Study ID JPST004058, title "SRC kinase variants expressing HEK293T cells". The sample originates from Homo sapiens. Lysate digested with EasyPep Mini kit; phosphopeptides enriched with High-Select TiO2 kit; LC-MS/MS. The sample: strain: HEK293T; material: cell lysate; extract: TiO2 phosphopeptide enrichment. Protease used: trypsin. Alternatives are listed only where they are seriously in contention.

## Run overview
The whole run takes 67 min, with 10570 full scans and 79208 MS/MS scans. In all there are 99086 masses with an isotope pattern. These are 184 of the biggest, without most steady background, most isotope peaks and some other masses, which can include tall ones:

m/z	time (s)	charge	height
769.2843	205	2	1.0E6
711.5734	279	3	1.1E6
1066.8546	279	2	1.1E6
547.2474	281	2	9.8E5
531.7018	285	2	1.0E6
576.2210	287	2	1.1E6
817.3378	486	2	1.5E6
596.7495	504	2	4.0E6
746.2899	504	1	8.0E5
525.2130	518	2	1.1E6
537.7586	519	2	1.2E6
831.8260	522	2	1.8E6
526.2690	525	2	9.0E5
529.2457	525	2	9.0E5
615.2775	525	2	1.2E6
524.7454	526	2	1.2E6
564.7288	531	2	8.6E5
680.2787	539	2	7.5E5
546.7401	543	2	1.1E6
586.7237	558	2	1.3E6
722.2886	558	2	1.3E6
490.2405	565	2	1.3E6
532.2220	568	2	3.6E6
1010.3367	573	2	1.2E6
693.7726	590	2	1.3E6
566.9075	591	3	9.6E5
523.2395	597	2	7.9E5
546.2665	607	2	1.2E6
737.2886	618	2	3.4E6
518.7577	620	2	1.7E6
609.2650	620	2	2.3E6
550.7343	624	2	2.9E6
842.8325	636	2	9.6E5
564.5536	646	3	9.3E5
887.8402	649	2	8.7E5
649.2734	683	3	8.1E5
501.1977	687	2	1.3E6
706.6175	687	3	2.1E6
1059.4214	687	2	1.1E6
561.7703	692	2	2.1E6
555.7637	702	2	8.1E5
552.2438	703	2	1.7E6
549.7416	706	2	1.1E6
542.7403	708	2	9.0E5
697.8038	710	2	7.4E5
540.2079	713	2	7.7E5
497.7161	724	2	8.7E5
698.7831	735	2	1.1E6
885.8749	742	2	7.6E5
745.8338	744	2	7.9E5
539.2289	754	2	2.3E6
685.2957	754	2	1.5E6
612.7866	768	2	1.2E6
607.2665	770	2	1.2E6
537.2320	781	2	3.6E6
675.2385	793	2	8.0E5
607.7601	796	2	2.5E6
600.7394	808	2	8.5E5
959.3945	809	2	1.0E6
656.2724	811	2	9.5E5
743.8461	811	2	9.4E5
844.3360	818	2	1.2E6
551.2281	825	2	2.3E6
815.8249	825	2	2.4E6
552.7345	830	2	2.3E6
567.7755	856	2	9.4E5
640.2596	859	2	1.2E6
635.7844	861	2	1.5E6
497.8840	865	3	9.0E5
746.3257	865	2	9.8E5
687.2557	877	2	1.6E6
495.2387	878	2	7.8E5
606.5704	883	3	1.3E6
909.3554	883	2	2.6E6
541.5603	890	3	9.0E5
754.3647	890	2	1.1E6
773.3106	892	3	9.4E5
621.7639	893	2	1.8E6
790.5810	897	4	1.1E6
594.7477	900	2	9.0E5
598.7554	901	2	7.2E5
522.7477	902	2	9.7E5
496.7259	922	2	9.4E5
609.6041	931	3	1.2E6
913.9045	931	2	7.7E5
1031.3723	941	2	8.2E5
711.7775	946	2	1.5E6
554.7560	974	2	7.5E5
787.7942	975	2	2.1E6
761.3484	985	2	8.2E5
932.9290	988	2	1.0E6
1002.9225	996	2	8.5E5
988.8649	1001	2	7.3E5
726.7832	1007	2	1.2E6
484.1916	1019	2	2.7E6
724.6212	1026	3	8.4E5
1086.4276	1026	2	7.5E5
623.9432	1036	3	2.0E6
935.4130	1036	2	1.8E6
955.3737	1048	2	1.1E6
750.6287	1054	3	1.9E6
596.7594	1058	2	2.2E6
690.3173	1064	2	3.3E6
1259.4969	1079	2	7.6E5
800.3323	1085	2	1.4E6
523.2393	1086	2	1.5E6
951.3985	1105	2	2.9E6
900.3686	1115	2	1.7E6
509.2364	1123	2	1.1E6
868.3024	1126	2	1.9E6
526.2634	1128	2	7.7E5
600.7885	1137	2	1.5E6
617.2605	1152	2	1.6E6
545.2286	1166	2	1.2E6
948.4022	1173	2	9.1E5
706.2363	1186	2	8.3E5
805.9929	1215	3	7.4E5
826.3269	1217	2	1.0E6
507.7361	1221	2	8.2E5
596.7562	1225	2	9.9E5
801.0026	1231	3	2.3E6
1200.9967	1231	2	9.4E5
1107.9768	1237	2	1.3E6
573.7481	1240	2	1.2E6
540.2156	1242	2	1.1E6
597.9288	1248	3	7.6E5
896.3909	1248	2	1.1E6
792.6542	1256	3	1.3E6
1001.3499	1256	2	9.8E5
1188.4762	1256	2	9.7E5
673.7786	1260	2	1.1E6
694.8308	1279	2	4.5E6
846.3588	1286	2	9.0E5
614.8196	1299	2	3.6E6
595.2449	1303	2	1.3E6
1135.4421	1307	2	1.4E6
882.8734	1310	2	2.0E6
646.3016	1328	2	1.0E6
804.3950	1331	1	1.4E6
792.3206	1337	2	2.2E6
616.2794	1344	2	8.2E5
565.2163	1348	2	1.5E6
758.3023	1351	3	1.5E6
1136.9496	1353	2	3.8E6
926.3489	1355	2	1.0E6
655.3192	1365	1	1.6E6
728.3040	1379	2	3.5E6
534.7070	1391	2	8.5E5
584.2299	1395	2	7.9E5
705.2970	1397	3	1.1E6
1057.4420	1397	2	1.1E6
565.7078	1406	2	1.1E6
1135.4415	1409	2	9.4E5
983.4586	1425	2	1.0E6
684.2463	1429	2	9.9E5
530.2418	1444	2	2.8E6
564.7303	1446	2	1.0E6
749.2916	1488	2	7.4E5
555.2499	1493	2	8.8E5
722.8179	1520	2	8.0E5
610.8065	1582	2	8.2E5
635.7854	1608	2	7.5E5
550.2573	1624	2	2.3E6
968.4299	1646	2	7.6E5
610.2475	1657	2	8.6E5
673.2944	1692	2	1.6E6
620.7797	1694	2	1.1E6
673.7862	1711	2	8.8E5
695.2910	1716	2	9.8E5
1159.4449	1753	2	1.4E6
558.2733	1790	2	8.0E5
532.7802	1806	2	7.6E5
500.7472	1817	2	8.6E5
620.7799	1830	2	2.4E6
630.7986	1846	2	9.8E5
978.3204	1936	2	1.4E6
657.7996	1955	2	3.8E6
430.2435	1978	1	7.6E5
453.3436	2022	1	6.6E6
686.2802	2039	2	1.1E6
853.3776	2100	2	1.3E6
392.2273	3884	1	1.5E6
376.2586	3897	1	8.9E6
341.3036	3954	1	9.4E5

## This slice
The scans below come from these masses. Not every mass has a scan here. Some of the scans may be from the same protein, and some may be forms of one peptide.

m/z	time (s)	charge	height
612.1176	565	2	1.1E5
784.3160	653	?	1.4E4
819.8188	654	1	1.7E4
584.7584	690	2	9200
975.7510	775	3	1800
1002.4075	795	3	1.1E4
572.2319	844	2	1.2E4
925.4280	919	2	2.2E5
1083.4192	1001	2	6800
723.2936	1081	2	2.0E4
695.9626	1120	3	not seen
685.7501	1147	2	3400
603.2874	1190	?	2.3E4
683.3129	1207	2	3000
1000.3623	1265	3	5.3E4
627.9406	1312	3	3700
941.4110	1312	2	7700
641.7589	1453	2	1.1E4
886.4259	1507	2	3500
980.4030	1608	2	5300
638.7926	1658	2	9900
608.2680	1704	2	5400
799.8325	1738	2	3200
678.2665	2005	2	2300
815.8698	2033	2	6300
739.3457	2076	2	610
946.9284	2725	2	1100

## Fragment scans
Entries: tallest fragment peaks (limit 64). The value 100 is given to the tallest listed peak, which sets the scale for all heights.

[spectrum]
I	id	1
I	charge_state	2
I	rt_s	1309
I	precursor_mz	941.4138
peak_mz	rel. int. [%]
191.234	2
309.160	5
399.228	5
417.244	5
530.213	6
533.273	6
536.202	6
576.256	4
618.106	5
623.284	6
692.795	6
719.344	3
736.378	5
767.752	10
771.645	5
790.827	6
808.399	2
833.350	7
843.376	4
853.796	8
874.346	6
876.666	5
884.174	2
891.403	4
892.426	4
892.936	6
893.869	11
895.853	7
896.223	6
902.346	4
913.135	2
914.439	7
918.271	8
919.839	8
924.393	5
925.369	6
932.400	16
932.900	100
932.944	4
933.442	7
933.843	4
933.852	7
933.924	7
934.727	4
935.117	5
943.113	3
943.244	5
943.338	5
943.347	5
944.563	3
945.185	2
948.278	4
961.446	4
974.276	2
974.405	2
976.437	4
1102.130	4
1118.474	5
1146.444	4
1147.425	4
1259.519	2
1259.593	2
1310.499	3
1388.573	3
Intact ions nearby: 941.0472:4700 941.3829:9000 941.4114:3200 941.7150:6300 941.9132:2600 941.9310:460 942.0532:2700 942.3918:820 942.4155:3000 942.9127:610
Peak labels: 417.244 = y3 +EIR; 974.405 = y7; 1146.444 = y9 +GD; 1259.519 = y10 +L; 623.284 = b6; 736.378 = b7 +L; 399.228 = y3-18; 536.202 = y8-18^2; 833.350 = y14-17^2; 719.344 = b7-17; 891.403 = b9-17; 961.446 = b10-18; 892.426 = parent-98^2; 932.400 = parent-18^2; 932.900 = parent-17^2
Assignment: QASHAQLGDAY(+79.97)DQEIR
How sure: good

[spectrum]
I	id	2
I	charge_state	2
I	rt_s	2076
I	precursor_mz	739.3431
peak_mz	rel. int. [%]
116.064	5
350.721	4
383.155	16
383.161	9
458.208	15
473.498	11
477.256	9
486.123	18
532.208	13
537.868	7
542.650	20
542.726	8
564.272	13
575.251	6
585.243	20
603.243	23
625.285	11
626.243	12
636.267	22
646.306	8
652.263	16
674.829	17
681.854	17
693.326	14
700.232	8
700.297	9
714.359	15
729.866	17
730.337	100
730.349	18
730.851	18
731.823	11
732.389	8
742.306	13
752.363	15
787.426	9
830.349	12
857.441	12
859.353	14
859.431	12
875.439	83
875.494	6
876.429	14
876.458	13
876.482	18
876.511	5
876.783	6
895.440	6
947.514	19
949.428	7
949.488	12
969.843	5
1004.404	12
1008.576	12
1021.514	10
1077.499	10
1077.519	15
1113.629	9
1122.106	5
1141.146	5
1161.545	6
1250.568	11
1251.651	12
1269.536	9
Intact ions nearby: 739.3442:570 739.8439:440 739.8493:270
Peak labels: 875.439 = y6; 1077.519 = y8 +MA; 625.285 = y10^2 +GD; 674.829 = y11^2 +V; 532.208 = b5; 603.243 = b6 +A; 700.297 = b7 +P; 383.155 = b4-18; 575.251 = a6; 730.337 = parent-18^2
Assignment: EVGDMAPIY(+79.97)FKK
How sure: firm

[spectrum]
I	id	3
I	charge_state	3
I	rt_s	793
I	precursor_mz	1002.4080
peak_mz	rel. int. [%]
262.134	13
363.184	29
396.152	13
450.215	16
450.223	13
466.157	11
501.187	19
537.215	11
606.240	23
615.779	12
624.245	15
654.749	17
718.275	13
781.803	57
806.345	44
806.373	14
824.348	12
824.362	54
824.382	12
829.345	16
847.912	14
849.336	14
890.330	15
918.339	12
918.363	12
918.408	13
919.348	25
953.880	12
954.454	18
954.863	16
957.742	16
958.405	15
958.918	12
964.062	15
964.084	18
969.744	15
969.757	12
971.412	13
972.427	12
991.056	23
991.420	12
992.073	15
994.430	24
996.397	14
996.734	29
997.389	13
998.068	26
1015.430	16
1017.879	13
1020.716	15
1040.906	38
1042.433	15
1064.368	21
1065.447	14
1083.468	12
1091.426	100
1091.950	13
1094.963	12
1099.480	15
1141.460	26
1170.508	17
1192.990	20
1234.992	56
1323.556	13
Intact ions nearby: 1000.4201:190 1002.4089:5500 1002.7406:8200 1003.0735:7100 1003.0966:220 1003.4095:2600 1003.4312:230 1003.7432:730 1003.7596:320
Peak labels: 363.184 = y3 +TDK; 450.223 = y4 +S; 890.330 = y8; 1064.368 = y10 +SS; 781.803 = y14^2; 918.339 = y17^2 +GSE; 953.880 = y18^2 +A; 997.389 = y19^2 +S; 1040.906 = y20^2 +S; 1091.426 = y21^2 +T; 1234.992 = y24^2 +STV; 537.215 = b6; 624.245 = b7 +S; 824.362 = b9 +TV; 1099.480 = b12 +TSS; 1170.508 = b13 +A; 1042.433 = y21-98^2; 1091.950 = y22-98^2; 1323.556 = y27-98^2; 606.240 = b7-18; 806.345 = b9-18; 994.430 = b11-18; 969.744 = parent-98^3; 996.397 = parent-18^3; 996.734 = parent-17^3
Assignment: SSSTSSSTVTSSAGSEQQNQSSSGS(+79.97)ESTDK
How sure: tentative
Also possible: SSSTSSSTVTSSAGSEQQNQSSS(+79.97)GSESTDK (speculative); SSSTSSSTVTSSAGSEQQNQSS(+79.97)SGSESTDK (speculative); SSSTSSSTVTSSAGSEQQNQS(+79.97)SSGSESTDK (speculative)

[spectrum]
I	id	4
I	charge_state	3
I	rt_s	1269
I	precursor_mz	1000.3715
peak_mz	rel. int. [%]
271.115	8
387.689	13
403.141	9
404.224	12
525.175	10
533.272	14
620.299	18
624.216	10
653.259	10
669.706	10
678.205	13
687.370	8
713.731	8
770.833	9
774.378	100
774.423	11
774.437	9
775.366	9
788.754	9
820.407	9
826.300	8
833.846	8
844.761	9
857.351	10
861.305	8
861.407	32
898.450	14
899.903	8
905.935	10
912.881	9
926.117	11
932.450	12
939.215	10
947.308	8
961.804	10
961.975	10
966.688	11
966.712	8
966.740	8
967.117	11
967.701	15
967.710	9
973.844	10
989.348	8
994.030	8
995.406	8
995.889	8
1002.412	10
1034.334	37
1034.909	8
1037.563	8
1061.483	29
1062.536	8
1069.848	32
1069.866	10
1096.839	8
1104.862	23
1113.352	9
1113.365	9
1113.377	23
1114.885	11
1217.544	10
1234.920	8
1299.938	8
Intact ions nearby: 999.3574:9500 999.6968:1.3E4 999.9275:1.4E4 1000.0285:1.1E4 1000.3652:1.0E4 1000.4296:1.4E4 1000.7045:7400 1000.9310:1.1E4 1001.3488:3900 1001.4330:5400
Peak labels: 404.224 = y3 +TQR; 533.272 = y4 +E; 620.299 = y5 +S; 774.378 = y7 +PG; 387.689 = y7^2; 861.407 = y8 +S; 932.450 = y9 +A; 1061.483 = y10 +E; 857.351 = y16^2; 844.761 = b14^2; 1034.334 = b17^2 +SYE; 1069.848 = b18^2 +A; 1113.365 = b19^2 +S; 912.881 = y17-17^2; 678.205 = b11-18^2; 713.731 = b12-18^2; 1104.862 = b19-17^2; 967.710 = parent-98^3
Assignment: HDY(+79.97)DDSSEEQSAEDSYEASPGSETQR
How sure: tentative
Also possible: HDYDDSSEEQSAEDSY(+79.97)EASPGSETQR (speculative); HDYDDS(+79.97)SEEQSAEDSYEASPGSETQR (speculative); HDYDDSS(+79.97)EEQSAEDSYEASPGSETQR (speculative)

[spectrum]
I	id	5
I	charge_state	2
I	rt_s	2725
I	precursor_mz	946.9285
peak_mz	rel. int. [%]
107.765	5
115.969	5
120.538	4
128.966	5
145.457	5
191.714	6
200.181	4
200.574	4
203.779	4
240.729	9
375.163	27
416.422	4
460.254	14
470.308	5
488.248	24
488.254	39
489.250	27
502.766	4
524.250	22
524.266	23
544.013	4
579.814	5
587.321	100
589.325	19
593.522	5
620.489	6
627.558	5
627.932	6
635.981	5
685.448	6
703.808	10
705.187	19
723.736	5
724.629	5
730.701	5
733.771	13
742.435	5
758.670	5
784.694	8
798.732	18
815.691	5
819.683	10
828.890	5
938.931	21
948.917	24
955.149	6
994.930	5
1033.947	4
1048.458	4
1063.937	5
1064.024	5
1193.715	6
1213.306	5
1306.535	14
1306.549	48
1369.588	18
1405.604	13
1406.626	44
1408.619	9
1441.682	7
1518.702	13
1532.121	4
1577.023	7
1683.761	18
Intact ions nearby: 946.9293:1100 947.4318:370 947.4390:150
Peak labels: 524.266 = y4; 1306.549 = y10; 1405.604 = y11 +V; 1518.702 = y12 +I; 375.163 = b3 +PNY; 488.248 = b4 +I; 587.321 = b5 +V; 1369.588 = b11; 460.254 = a4
Assignment: PNYIVPDY(+79.97)MPVVYDK
How sure: speculative

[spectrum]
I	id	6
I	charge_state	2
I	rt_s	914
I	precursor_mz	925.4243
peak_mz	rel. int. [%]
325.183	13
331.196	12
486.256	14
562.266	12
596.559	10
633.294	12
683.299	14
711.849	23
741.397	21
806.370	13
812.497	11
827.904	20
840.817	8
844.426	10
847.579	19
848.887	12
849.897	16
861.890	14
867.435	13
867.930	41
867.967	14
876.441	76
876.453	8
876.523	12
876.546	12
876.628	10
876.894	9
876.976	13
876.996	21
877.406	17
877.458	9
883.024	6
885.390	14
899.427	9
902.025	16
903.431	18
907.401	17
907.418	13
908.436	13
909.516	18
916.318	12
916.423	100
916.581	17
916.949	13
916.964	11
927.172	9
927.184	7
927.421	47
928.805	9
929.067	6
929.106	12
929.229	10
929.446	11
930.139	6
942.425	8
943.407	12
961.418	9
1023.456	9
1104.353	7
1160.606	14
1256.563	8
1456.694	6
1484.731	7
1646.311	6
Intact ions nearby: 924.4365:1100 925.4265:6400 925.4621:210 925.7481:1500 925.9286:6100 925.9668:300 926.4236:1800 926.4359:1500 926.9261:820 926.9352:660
Peak labels: 331.196 = y3 +PSK; 885.390 = y8; 1256.563 = y12; 876.894 = y18^2; 908.436 = b10; 844.426 = y9-98; 1023.456 = y10-18; 827.904 = y18-98^2; 876.441 = parent-98^2; 916.423 = parent-18^2
Assignment: PGPTPSGTNVGSSGRS(+79.97)PSK
How sure: fair
Also possible: PGPTPSGTNVGSS(+79.97)GRSPSK (speculative); PGPTPSGTNVGS(+79.97)SGRSPSK (speculative)

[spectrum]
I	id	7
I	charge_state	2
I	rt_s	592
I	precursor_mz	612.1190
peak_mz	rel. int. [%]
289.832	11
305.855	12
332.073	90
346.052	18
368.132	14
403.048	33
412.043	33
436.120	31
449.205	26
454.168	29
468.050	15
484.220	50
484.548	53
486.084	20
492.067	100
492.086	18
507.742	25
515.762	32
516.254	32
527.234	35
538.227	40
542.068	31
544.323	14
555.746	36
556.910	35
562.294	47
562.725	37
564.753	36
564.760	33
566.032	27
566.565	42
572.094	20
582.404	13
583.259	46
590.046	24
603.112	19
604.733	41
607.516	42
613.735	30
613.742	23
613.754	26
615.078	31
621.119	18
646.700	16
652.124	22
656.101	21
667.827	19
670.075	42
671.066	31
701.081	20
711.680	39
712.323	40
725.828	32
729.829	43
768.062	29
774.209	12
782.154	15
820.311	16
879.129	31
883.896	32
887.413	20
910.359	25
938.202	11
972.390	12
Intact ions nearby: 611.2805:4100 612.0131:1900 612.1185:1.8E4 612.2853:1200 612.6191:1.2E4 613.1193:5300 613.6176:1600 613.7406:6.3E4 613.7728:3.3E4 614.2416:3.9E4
Peak labels: -
Assignment: no confident match

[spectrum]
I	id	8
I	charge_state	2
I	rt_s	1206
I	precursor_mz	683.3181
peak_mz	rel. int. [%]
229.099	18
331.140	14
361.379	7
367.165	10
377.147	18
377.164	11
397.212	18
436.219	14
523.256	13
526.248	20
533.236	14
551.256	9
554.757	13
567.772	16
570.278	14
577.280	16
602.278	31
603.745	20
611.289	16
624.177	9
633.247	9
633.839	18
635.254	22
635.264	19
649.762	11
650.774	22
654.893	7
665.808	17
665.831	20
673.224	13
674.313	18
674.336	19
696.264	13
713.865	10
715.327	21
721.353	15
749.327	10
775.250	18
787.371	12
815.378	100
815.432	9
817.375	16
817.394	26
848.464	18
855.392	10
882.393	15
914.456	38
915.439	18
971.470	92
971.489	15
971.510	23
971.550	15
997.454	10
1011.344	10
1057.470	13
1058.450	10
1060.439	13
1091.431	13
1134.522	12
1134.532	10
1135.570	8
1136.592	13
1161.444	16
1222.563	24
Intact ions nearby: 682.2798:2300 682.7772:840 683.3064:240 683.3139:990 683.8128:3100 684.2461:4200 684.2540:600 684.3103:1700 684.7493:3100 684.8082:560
Peak labels: 397.212 = y3 +SYK; 526.248 = y4 +E; 815.378 = y7 +TST; 914.456 = y8 +V; 971.470 = y9 +G; 1134.532 = y10 +Y; 567.772 = y10^2; 611.289 = y11^2 +S; 551.256 = b6; 602.278 = y11-18^2; 377.147 = b4-18; 533.236 = b6-18; 523.256 = a6; 674.313 = parent-18^2
Assignment: GSSYGVTSTESYK
How sure: good

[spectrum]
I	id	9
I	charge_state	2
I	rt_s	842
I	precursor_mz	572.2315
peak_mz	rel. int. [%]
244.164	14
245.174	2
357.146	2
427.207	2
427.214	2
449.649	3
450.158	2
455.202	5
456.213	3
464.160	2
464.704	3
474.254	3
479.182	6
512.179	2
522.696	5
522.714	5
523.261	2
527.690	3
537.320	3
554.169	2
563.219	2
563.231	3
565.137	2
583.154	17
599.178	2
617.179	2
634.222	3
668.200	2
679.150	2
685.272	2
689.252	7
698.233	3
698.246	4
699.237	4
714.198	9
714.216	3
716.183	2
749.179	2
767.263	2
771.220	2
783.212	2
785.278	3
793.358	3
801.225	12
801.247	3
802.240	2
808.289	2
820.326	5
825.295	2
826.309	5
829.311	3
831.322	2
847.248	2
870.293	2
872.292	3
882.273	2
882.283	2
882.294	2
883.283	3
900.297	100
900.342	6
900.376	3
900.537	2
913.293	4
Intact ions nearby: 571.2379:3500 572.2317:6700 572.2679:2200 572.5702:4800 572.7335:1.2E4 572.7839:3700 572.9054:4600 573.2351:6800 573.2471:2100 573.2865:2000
Peak labels: 244.164 = y2 +PK; 689.252 = y5 +Y(+79.97)SD; 826.309 = y6 +H; 479.182 = y7^2 +M; 522.696 = y8^2 +S; 455.202 = b4; 698.233 = b5 +Y(+79.97); 785.278 = b6 +S; 900.297 = b7 +D; 808.289 = y6-18; 767.263 = b6-18; 882.283 = b7-18; 427.214 = a4; 872.292 = a7; 563.231 = parent-18^2; 583.154 = int HY(+79.97)SD
Assignment: VSMHY(+79.97)SDPK
How sure: firm

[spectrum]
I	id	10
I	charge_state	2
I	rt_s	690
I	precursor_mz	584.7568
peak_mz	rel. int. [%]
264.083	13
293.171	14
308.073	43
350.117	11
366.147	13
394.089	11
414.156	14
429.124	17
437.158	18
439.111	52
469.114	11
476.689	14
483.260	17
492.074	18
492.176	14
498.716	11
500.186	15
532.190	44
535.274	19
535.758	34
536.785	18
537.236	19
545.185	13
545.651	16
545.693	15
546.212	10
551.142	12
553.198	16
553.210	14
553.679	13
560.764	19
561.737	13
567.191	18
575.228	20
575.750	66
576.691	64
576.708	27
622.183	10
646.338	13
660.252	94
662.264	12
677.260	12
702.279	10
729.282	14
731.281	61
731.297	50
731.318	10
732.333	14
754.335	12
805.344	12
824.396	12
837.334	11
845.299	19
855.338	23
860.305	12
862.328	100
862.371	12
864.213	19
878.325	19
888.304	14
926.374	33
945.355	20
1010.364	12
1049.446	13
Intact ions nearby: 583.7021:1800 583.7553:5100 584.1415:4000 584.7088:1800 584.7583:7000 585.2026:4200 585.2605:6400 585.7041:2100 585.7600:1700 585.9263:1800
Peak labels: 483.260 = y4; 855.338 = y6 +EY(+79.97); 926.374 = y7 +A; 837.334 = y6-18; 535.758 = parent-98^2; 575.750 = parent-18^2
Assignment: ELAEY(+79.97)HQAK
How sure: good

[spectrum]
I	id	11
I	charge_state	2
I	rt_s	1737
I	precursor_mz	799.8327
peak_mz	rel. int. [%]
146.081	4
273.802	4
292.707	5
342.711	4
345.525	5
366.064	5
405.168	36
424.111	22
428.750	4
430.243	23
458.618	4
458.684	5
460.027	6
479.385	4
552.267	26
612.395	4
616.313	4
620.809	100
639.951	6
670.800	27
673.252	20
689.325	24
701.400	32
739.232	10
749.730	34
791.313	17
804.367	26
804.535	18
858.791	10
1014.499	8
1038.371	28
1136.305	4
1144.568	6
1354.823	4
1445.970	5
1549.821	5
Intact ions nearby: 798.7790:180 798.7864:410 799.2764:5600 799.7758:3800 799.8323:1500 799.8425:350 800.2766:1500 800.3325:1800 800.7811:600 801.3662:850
Peak labels: 430.243 = y4; 804.367 = y8; 620.809 = y12^2; 1038.371 = b9; 791.313 = parent-17^2; 552.267 = int PPLED
Assignment: Y(+79.97)DPPLEDGAMPSAR
How sure: good

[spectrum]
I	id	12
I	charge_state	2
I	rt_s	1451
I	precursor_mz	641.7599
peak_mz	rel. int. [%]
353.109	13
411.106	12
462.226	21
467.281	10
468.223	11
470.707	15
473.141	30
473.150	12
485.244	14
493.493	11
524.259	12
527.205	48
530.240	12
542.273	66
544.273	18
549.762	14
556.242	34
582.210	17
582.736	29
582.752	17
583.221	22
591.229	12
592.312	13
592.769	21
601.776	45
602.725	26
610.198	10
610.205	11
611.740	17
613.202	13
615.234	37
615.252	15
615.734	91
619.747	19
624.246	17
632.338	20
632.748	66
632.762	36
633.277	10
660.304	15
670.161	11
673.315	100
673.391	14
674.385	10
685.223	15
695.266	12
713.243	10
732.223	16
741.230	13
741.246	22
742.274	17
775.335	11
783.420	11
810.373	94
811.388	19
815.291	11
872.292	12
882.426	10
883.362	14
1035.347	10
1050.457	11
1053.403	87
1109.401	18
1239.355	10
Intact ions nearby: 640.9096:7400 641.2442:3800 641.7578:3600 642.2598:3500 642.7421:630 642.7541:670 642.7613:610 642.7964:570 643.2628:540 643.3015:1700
Peak labels: 485.244 = y3 +YFR; 542.273 = y4 +G; 673.315 = y5 +M; 810.373 = y6 +H; 1053.403 = y7 +Y(+79.97); 527.205 = y7^2; 591.229 = y8^2 +Q; 473.141 = b3 +TQY(+79.97); 610.205 = b4 +H; 741.246 = b5 +M; 468.223 = y3-17; 524.259 = y4-18; 582.210 = a4; 592.769 = parent-98^2; 632.748 = parent-18^2
Assignment: TQY(+79.97)HMGYFR
How sure: firm

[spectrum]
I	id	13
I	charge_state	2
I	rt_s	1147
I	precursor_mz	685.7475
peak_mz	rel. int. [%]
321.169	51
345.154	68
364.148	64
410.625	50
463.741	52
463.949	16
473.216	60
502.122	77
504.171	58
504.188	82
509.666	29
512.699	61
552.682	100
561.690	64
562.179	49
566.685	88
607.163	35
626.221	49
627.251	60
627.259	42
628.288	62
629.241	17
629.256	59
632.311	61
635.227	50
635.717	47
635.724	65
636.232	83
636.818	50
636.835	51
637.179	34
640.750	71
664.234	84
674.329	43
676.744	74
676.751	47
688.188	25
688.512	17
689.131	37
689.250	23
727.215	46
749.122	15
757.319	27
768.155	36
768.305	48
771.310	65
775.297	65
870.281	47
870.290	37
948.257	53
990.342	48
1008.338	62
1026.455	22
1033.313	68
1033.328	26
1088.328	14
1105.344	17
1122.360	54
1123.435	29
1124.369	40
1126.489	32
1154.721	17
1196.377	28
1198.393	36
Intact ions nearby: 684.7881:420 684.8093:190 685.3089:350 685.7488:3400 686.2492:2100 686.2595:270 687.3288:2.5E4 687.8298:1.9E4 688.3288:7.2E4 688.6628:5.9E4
Peak labels: 627.259 = y4; 870.281 = y5 +Y(+79.97); 504.171 = y6^2 +H; 1122.360 = y7 +D; 561.690 = y7^2; 635.227 = y8^2 +F; 364.148 = b3 +TFD; 1033.313 = b7; 1196.377 = b8 +Y; 1105.344 = y7-17; 552.682 = y7-18^2; 626.221 = y8-18^2; 676.744 = parent-18^2; 635.724 = y8^2+i
Assignment: TFDHY(+79.97)C(+57.02)EYR
How sure: firm

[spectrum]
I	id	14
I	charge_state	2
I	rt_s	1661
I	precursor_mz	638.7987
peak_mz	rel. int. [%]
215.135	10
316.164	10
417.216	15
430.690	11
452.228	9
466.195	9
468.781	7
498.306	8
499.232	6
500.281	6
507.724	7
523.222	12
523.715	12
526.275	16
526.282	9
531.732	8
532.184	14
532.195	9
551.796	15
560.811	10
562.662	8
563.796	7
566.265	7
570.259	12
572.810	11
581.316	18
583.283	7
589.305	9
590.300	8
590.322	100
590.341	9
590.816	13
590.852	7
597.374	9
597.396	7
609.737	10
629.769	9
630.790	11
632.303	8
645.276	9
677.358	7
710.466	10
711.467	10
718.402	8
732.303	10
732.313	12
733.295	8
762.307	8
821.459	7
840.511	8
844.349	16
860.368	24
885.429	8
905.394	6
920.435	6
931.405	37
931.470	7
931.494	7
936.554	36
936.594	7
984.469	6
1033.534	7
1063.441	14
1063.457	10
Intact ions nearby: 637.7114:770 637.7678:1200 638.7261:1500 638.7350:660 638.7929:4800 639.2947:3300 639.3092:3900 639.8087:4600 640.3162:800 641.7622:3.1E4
Peak labels: 532.195 = y4; 645.276 = y5 +I; 732.303 = y6 +S; 860.368 = y7 +Q; 430.690 = y7^2; 931.405 = y8 +A; 531.732 = y9^2 +M; 215.135 = b2 +TL; 417.216 = b4 +MA; 632.303 = b6 +QS; 523.222 = y9-17^2
Assignment: TLMAQSIY(+79.97)GGR
How sure: good

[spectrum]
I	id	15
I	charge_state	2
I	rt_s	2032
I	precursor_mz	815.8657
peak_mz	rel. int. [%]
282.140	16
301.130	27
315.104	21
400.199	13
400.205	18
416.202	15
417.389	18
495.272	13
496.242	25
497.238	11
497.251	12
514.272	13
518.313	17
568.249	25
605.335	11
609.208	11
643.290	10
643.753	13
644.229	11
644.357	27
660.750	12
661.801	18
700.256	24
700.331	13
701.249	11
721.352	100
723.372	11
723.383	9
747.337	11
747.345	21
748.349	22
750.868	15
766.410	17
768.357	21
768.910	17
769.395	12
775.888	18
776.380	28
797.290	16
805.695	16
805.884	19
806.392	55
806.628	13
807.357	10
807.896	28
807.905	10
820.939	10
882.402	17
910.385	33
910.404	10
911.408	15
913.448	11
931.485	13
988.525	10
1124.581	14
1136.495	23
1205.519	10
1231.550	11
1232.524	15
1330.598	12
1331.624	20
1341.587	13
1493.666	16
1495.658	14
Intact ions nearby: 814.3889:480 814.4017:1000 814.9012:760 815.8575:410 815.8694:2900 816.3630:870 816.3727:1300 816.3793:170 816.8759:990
Peak labels: 496.242 = y4; 721.352 = y6 +PQ; 931.485 = y8 +PL; 988.525 = y9 +G; 1231.550 = y10 +Y(+79.97); 1330.598 = y11 +V; 1493.666 = y12 +Y; 747.337 = y12^2; 301.130 = b2 +HY; 400.199 = b3 +V; 700.256 = b5 +Y(+79.97)G; 797.290 = b6 +P; 910.385 = b7 +L; 568.249 = b9^2 +PQ; 1205.519 = b10-17; 807.357 = parent-17^2
Assignment: HYVY(+79.97)GPLPQSFDK
How sure: firm

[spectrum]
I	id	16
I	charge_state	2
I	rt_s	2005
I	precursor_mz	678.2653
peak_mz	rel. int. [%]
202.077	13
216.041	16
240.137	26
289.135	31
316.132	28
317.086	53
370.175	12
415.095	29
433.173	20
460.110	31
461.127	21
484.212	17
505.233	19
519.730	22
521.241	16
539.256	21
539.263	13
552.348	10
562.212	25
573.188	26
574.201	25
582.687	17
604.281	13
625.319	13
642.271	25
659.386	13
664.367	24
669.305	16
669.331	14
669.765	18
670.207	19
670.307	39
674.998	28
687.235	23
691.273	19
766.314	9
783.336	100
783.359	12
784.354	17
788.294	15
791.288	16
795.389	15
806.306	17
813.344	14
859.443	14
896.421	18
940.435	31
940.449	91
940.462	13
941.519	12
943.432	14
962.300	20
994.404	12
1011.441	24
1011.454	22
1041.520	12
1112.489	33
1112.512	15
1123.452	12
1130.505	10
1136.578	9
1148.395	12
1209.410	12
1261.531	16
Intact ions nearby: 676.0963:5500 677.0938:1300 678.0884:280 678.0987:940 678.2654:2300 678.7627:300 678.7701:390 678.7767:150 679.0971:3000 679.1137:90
Peak labels: 783.336 = y6; 896.421 = y7 +I; 1011.441 = y8 +D; 1112.489 = y9 +T; 460.110 = b3 +Y(+79.97)TD; 573.188 = b4 +I; 687.235 = b5 +N; 1209.410 = b9; 766.314 = y6-17; 994.404 = y8-17; 670.207 = b5-17; 216.041 = a1; 317.086 = a2
Assignment: Y(+79.97)TDINMEDFK
How sure: firm

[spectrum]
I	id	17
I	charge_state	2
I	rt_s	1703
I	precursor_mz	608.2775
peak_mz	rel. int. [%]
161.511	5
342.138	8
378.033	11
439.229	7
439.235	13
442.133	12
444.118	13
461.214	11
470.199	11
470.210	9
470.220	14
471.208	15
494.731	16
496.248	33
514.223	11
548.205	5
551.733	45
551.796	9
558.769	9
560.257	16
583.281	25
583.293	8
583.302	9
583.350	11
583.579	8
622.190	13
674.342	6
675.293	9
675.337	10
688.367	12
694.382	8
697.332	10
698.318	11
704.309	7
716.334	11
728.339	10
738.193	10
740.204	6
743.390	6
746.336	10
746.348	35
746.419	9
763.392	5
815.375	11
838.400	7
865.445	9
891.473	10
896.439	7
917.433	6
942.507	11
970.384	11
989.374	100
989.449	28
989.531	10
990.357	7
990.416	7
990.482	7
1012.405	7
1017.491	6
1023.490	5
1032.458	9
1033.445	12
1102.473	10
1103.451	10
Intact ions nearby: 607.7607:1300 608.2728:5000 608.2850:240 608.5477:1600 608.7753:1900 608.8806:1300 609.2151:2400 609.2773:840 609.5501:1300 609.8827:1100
Peak labels: 439.229 = y3 +YTR; 496.248 = y4 +G; 583.281 = y5 +S; 746.348 = y6 +Y; 989.374 = y7 +Y(+79.97); 1102.473 = y8 +L; 551.733 = y8^2; 470.210 = b3 +ILY(+79.97); 728.339 = y6-18
Assignment: ILY(+79.97)YSGYTR
How sure: firm

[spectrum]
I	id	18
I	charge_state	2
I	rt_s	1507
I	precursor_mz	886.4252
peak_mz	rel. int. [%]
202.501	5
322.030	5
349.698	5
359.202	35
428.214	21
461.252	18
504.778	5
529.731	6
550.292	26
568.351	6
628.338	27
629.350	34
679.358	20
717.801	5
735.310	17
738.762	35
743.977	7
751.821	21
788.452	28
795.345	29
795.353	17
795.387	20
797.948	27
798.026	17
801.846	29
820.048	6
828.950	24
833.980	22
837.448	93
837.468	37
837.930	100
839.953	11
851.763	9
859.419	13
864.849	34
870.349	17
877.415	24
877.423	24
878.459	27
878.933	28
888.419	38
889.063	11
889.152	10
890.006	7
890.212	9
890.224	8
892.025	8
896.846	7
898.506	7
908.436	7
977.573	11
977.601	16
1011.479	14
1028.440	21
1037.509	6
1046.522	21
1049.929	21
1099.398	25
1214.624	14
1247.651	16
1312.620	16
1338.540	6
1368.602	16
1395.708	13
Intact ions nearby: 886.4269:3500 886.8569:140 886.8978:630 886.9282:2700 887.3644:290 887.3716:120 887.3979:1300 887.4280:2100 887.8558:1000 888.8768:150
Peak labels: 359.202 = y3 +PSR; 628.338 = y6 +PAT; 795.345 = y7 +S(+79.97); 908.436 = y8 +L; 1312.620 = b11; 428.214 = b4-98; 1046.522 = b9-98; 1214.624 = b11-98; 837.448 = parent-98^2; 877.415 = parent-18^2
Assignment: KTES(+79.97)PIKLS(+79.97)PATPSR
How sure: tentative
Also possible: KT(+79.97)ESPIKLS(+79.97)PATPSR (speculative)

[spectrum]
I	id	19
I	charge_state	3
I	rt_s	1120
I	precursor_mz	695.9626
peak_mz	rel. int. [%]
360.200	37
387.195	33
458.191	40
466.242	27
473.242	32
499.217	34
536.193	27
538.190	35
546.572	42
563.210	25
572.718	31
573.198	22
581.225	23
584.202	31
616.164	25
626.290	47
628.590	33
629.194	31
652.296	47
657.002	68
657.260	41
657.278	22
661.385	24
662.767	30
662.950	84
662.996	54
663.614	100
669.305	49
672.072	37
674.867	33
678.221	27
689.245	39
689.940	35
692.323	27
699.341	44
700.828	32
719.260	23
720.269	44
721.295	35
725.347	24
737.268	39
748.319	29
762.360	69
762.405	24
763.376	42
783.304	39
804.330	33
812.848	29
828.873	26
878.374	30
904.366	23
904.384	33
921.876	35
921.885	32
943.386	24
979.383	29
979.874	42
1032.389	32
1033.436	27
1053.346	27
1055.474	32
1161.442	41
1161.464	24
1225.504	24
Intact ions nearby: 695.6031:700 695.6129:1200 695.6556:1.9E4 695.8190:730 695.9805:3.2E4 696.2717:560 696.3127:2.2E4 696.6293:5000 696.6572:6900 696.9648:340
Peak labels: 762.360 = y7; 721.295 = y12^2; 979.383 = y16^2; 1032.389 = b8; 1161.442 = b9 +E; 581.225 = b9^2; 662.767 = b10^2 +Y; 720.269 = b11^2 +D; 572.718 = b9-17^2
Assignment: KEEEEEEEEYDEGSNLK
How sure: good

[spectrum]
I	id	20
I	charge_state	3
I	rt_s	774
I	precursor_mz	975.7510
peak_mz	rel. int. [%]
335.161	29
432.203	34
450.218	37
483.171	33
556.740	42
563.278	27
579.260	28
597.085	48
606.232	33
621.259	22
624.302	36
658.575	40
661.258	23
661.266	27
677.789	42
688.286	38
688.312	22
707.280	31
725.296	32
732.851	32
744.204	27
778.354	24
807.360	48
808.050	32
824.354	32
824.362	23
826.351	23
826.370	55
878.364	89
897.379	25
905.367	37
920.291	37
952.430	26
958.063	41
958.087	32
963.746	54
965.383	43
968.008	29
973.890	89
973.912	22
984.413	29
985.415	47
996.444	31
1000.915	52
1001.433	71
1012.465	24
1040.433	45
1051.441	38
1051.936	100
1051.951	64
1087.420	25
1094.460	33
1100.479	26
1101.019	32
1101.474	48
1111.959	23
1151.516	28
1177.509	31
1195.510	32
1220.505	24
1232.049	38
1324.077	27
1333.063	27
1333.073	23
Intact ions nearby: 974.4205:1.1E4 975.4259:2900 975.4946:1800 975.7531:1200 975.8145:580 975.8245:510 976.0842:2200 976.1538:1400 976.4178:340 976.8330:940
Peak labels: 450.218 = y4; 579.260 = y5 +E; 897.379 = y9; 984.413 = y10 +S; 556.740 = y11^2 +Q; 677.789 = y13^2 +QN; 878.364 = y17^2; 1000.915 = y20^2 +SSA; 1051.441 = y21^2 +T; 725.296 = b8; 824.362 = b9 +V; 432.203 = y4-18; 1094.460 = y11-18; 905.367 = y18-17^2; 606.232 = b7-18; 707.280 = b8-18; 1051.951 = y21^2+i
Assignment: SSSTSSSTVTSSAGSEQQNQSSSGSESTDK
How sure: good

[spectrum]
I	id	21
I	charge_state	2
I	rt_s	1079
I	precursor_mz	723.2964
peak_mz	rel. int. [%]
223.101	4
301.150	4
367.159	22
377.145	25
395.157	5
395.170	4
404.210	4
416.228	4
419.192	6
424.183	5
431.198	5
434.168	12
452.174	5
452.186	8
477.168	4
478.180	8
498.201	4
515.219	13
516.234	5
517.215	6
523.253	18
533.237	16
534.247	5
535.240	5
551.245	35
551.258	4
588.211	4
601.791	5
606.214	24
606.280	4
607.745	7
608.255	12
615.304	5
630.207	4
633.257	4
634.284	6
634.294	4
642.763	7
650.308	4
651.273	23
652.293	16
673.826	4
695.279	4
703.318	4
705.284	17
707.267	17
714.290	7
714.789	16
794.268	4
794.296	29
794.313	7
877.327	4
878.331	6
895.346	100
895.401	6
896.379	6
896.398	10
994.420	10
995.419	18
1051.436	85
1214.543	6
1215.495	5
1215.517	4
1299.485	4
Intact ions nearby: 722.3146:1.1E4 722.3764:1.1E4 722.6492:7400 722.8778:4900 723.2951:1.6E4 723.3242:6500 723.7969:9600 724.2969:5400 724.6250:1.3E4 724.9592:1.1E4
Compared with scan 8, the neutral mass is about 79.96 Da heavier. Shared peaks include that scan's b6. Shifted by that mass: scan 8's y3 to 477.168, y4 to 606.214, y7 to 895.346, y8 to 994.420, y9 to 1051.436.
Peak labels: 477.168 = y3 +SY(+79.97)K; 606.214 = y4 +E; 707.267 = y5 +T; 794.296 = y6 +S; 895.346 = y7 +T; 994.420 = y8 +V; 1051.436 = y9 +G; 607.745 = y10^2 +Y; 651.273 = y11^2 +S; 395.157 = b4; 452.174 = b5 +G; 551.245 = b6 +V; 652.293 = b7 +T; 1299.485 = b12; 588.211 = y4-18; 877.327 = y7-18; 878.331 = y7-17; 517.215 = y9-18^2; 642.763 = y11-17^2; 377.145 = b4-18; 434.168 = b5-18; 533.237 = b6-18; 634.284 = b7-18; 367.159 = a4; 424.183 = a5; 523.253 = a6; 714.290 = parent-18^2; 714.789 = parent-17^2
Assignment: GSSYGVTSTESY(+79.97)K
How sure: firm

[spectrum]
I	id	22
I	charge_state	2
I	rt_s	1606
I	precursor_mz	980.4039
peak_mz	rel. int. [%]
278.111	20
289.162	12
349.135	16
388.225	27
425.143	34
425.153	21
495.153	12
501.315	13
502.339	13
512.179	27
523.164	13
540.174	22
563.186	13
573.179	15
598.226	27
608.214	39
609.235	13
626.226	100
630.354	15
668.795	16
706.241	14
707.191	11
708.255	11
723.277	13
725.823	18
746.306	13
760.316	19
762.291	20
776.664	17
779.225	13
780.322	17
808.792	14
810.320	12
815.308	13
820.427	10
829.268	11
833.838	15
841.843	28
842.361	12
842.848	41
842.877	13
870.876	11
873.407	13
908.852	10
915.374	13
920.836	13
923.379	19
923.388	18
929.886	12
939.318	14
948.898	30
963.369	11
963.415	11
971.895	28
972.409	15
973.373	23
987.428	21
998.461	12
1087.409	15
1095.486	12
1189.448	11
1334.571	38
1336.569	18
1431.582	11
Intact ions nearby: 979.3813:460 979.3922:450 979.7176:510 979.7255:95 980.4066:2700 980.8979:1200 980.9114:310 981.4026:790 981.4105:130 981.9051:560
Peak labels: 289.162 = y2 +NR; 388.225 = y3 +V; 501.315 = y4 +I; 630.354 = y5 +E; 987.428 = y7 +NY(+79.97); 1334.571 = y10 +PSY; 841.843 = y13^2 +M(+15.99)SN; 923.379 = y14^2 +Y; 278.111 = b2 +NY; 425.153 = b3 +M(+15.99); 512.179 = b4 +S; 626.226 = b5 +N; 723.277 = b6 +P; 810.320 = b7 +S; 973.373 = b8 +Y; 1087.409 = b9 +N; 1431.582 = y11-17; 495.153 = b4-17; 608.214 = b5-18; 706.241 = b6-17; 746.306 = b7-64; 598.226 = a5; 971.895 = parent-17^2
Assignment: NYM(+15.99)SNPSYNY(+79.97)EIVNR
How sure: good

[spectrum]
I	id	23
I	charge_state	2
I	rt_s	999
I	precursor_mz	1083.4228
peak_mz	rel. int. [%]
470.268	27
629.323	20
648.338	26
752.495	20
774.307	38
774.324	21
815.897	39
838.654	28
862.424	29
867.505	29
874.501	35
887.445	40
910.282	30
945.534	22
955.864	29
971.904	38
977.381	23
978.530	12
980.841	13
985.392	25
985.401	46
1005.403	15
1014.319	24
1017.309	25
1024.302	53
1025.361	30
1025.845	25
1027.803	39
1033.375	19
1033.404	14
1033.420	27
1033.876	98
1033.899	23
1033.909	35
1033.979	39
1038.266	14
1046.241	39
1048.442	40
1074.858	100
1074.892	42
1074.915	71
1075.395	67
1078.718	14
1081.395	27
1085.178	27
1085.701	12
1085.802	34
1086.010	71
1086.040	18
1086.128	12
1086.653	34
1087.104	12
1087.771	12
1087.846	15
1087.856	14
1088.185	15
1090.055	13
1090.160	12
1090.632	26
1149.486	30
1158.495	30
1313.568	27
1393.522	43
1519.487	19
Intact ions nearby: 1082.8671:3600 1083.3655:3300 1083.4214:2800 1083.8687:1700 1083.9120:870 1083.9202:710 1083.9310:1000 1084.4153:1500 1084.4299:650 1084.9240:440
Peak labels: 1005.403 = y8; 774.307 = b6; 1519.487 = b11; 629.323 = y6-18; 1074.915 = parent-17^2
Assignment: KEEEEEEEEY(+79.97)DEGSNLK
How sure: speculative
Also possible: KEEEEEEEEYDEGS(+79.97)NLK (speculative)

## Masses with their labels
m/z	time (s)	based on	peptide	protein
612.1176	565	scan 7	no label	-
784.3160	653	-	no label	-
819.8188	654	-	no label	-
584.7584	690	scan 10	ELAEY(+79.97)HQAK	OFD1
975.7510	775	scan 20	SSSTSSSTVTSSAGSEQQNQSSSGSESTDK	RYBP
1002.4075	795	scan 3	SSSTSSSTVTSSAGSEQQNQSSSGS(+79.97)ESTDK (site uncertain)	RYBP
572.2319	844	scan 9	VSMHY(+79.97)SDPK	RBM10
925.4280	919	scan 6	PGPTPSGTNVGSSGRS(+79.97)PSK (site uncertain)	SEC61B
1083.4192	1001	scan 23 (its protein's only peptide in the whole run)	KEEEEEEEEY(+79.97)DEGSNLK (only a guess)	MLEC, if the peptide is right (rests on one peptide)
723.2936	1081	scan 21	GSSYGVTSTESY(+79.97)K	RBM10
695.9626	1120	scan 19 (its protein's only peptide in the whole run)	KEEEEEEEEYDEGSNLK	MLEC (rests on one peptide)
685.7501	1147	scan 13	TFDHY(+79.97)C(+57.02)EYR	DYNC1H1
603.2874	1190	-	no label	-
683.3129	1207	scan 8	GSSYGVTSTESYK	RBM10
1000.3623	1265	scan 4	HDY(+79.97)DDSSEEQSAEDSYEASPGSETQR (site uncertain)	RBM10
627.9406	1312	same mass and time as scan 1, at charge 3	QASHAQLGDAY(+79.97)DQEIR	NEFM
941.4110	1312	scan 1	QASHAQLGDAY(+79.97)DQEIR	NEFM
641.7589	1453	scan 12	TQY(+79.97)HMGYFR	HPF1
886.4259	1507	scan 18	KTES(+79.97)PIKLS(+79.97)PATPSR (site uncertain)	MORC2
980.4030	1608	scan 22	NYM(+15.99)SNPSYNY(+79.97)EIVNR	DYNC1H1
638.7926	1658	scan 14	TLMAQSIY(+79.97)GGR	DYNC1H1
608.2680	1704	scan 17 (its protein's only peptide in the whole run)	ILY(+79.97)YSGYTR	GFM2 (rests on one peptide)
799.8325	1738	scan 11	Y(+79.97)DPPLEDGAMPSAR	CAPZB
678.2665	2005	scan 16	Y(+79.97)TDINMEDFK	TOPBP1
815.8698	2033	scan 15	HYVY(+79.97)GPLPQSFDK	COX4I1
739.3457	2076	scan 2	EVGDMAPIY(+79.97)FKK	CWF19L2
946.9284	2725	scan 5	PNYIVPDY(+79.97)MPVVYDK (only a guess)	DYNC1H1, if the peptide is right

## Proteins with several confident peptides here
- Scans 4, 8, 9 and 21: 3 peptides of RNA-binding protein 10 (RBM10, P98175). These scans cover residues 55-80, 202-210 and 903-915 of its 930 residues.
- Scans 13, 14 and 22: 3 peptides of Cytoplasmic dynein 1 heavy chain 1 (DYNC1H1, Q14204). These scans cover residues 2634-2642, 3370-3384 and 4245-4255 of its 4646 residues. Scan 5 may belong here too.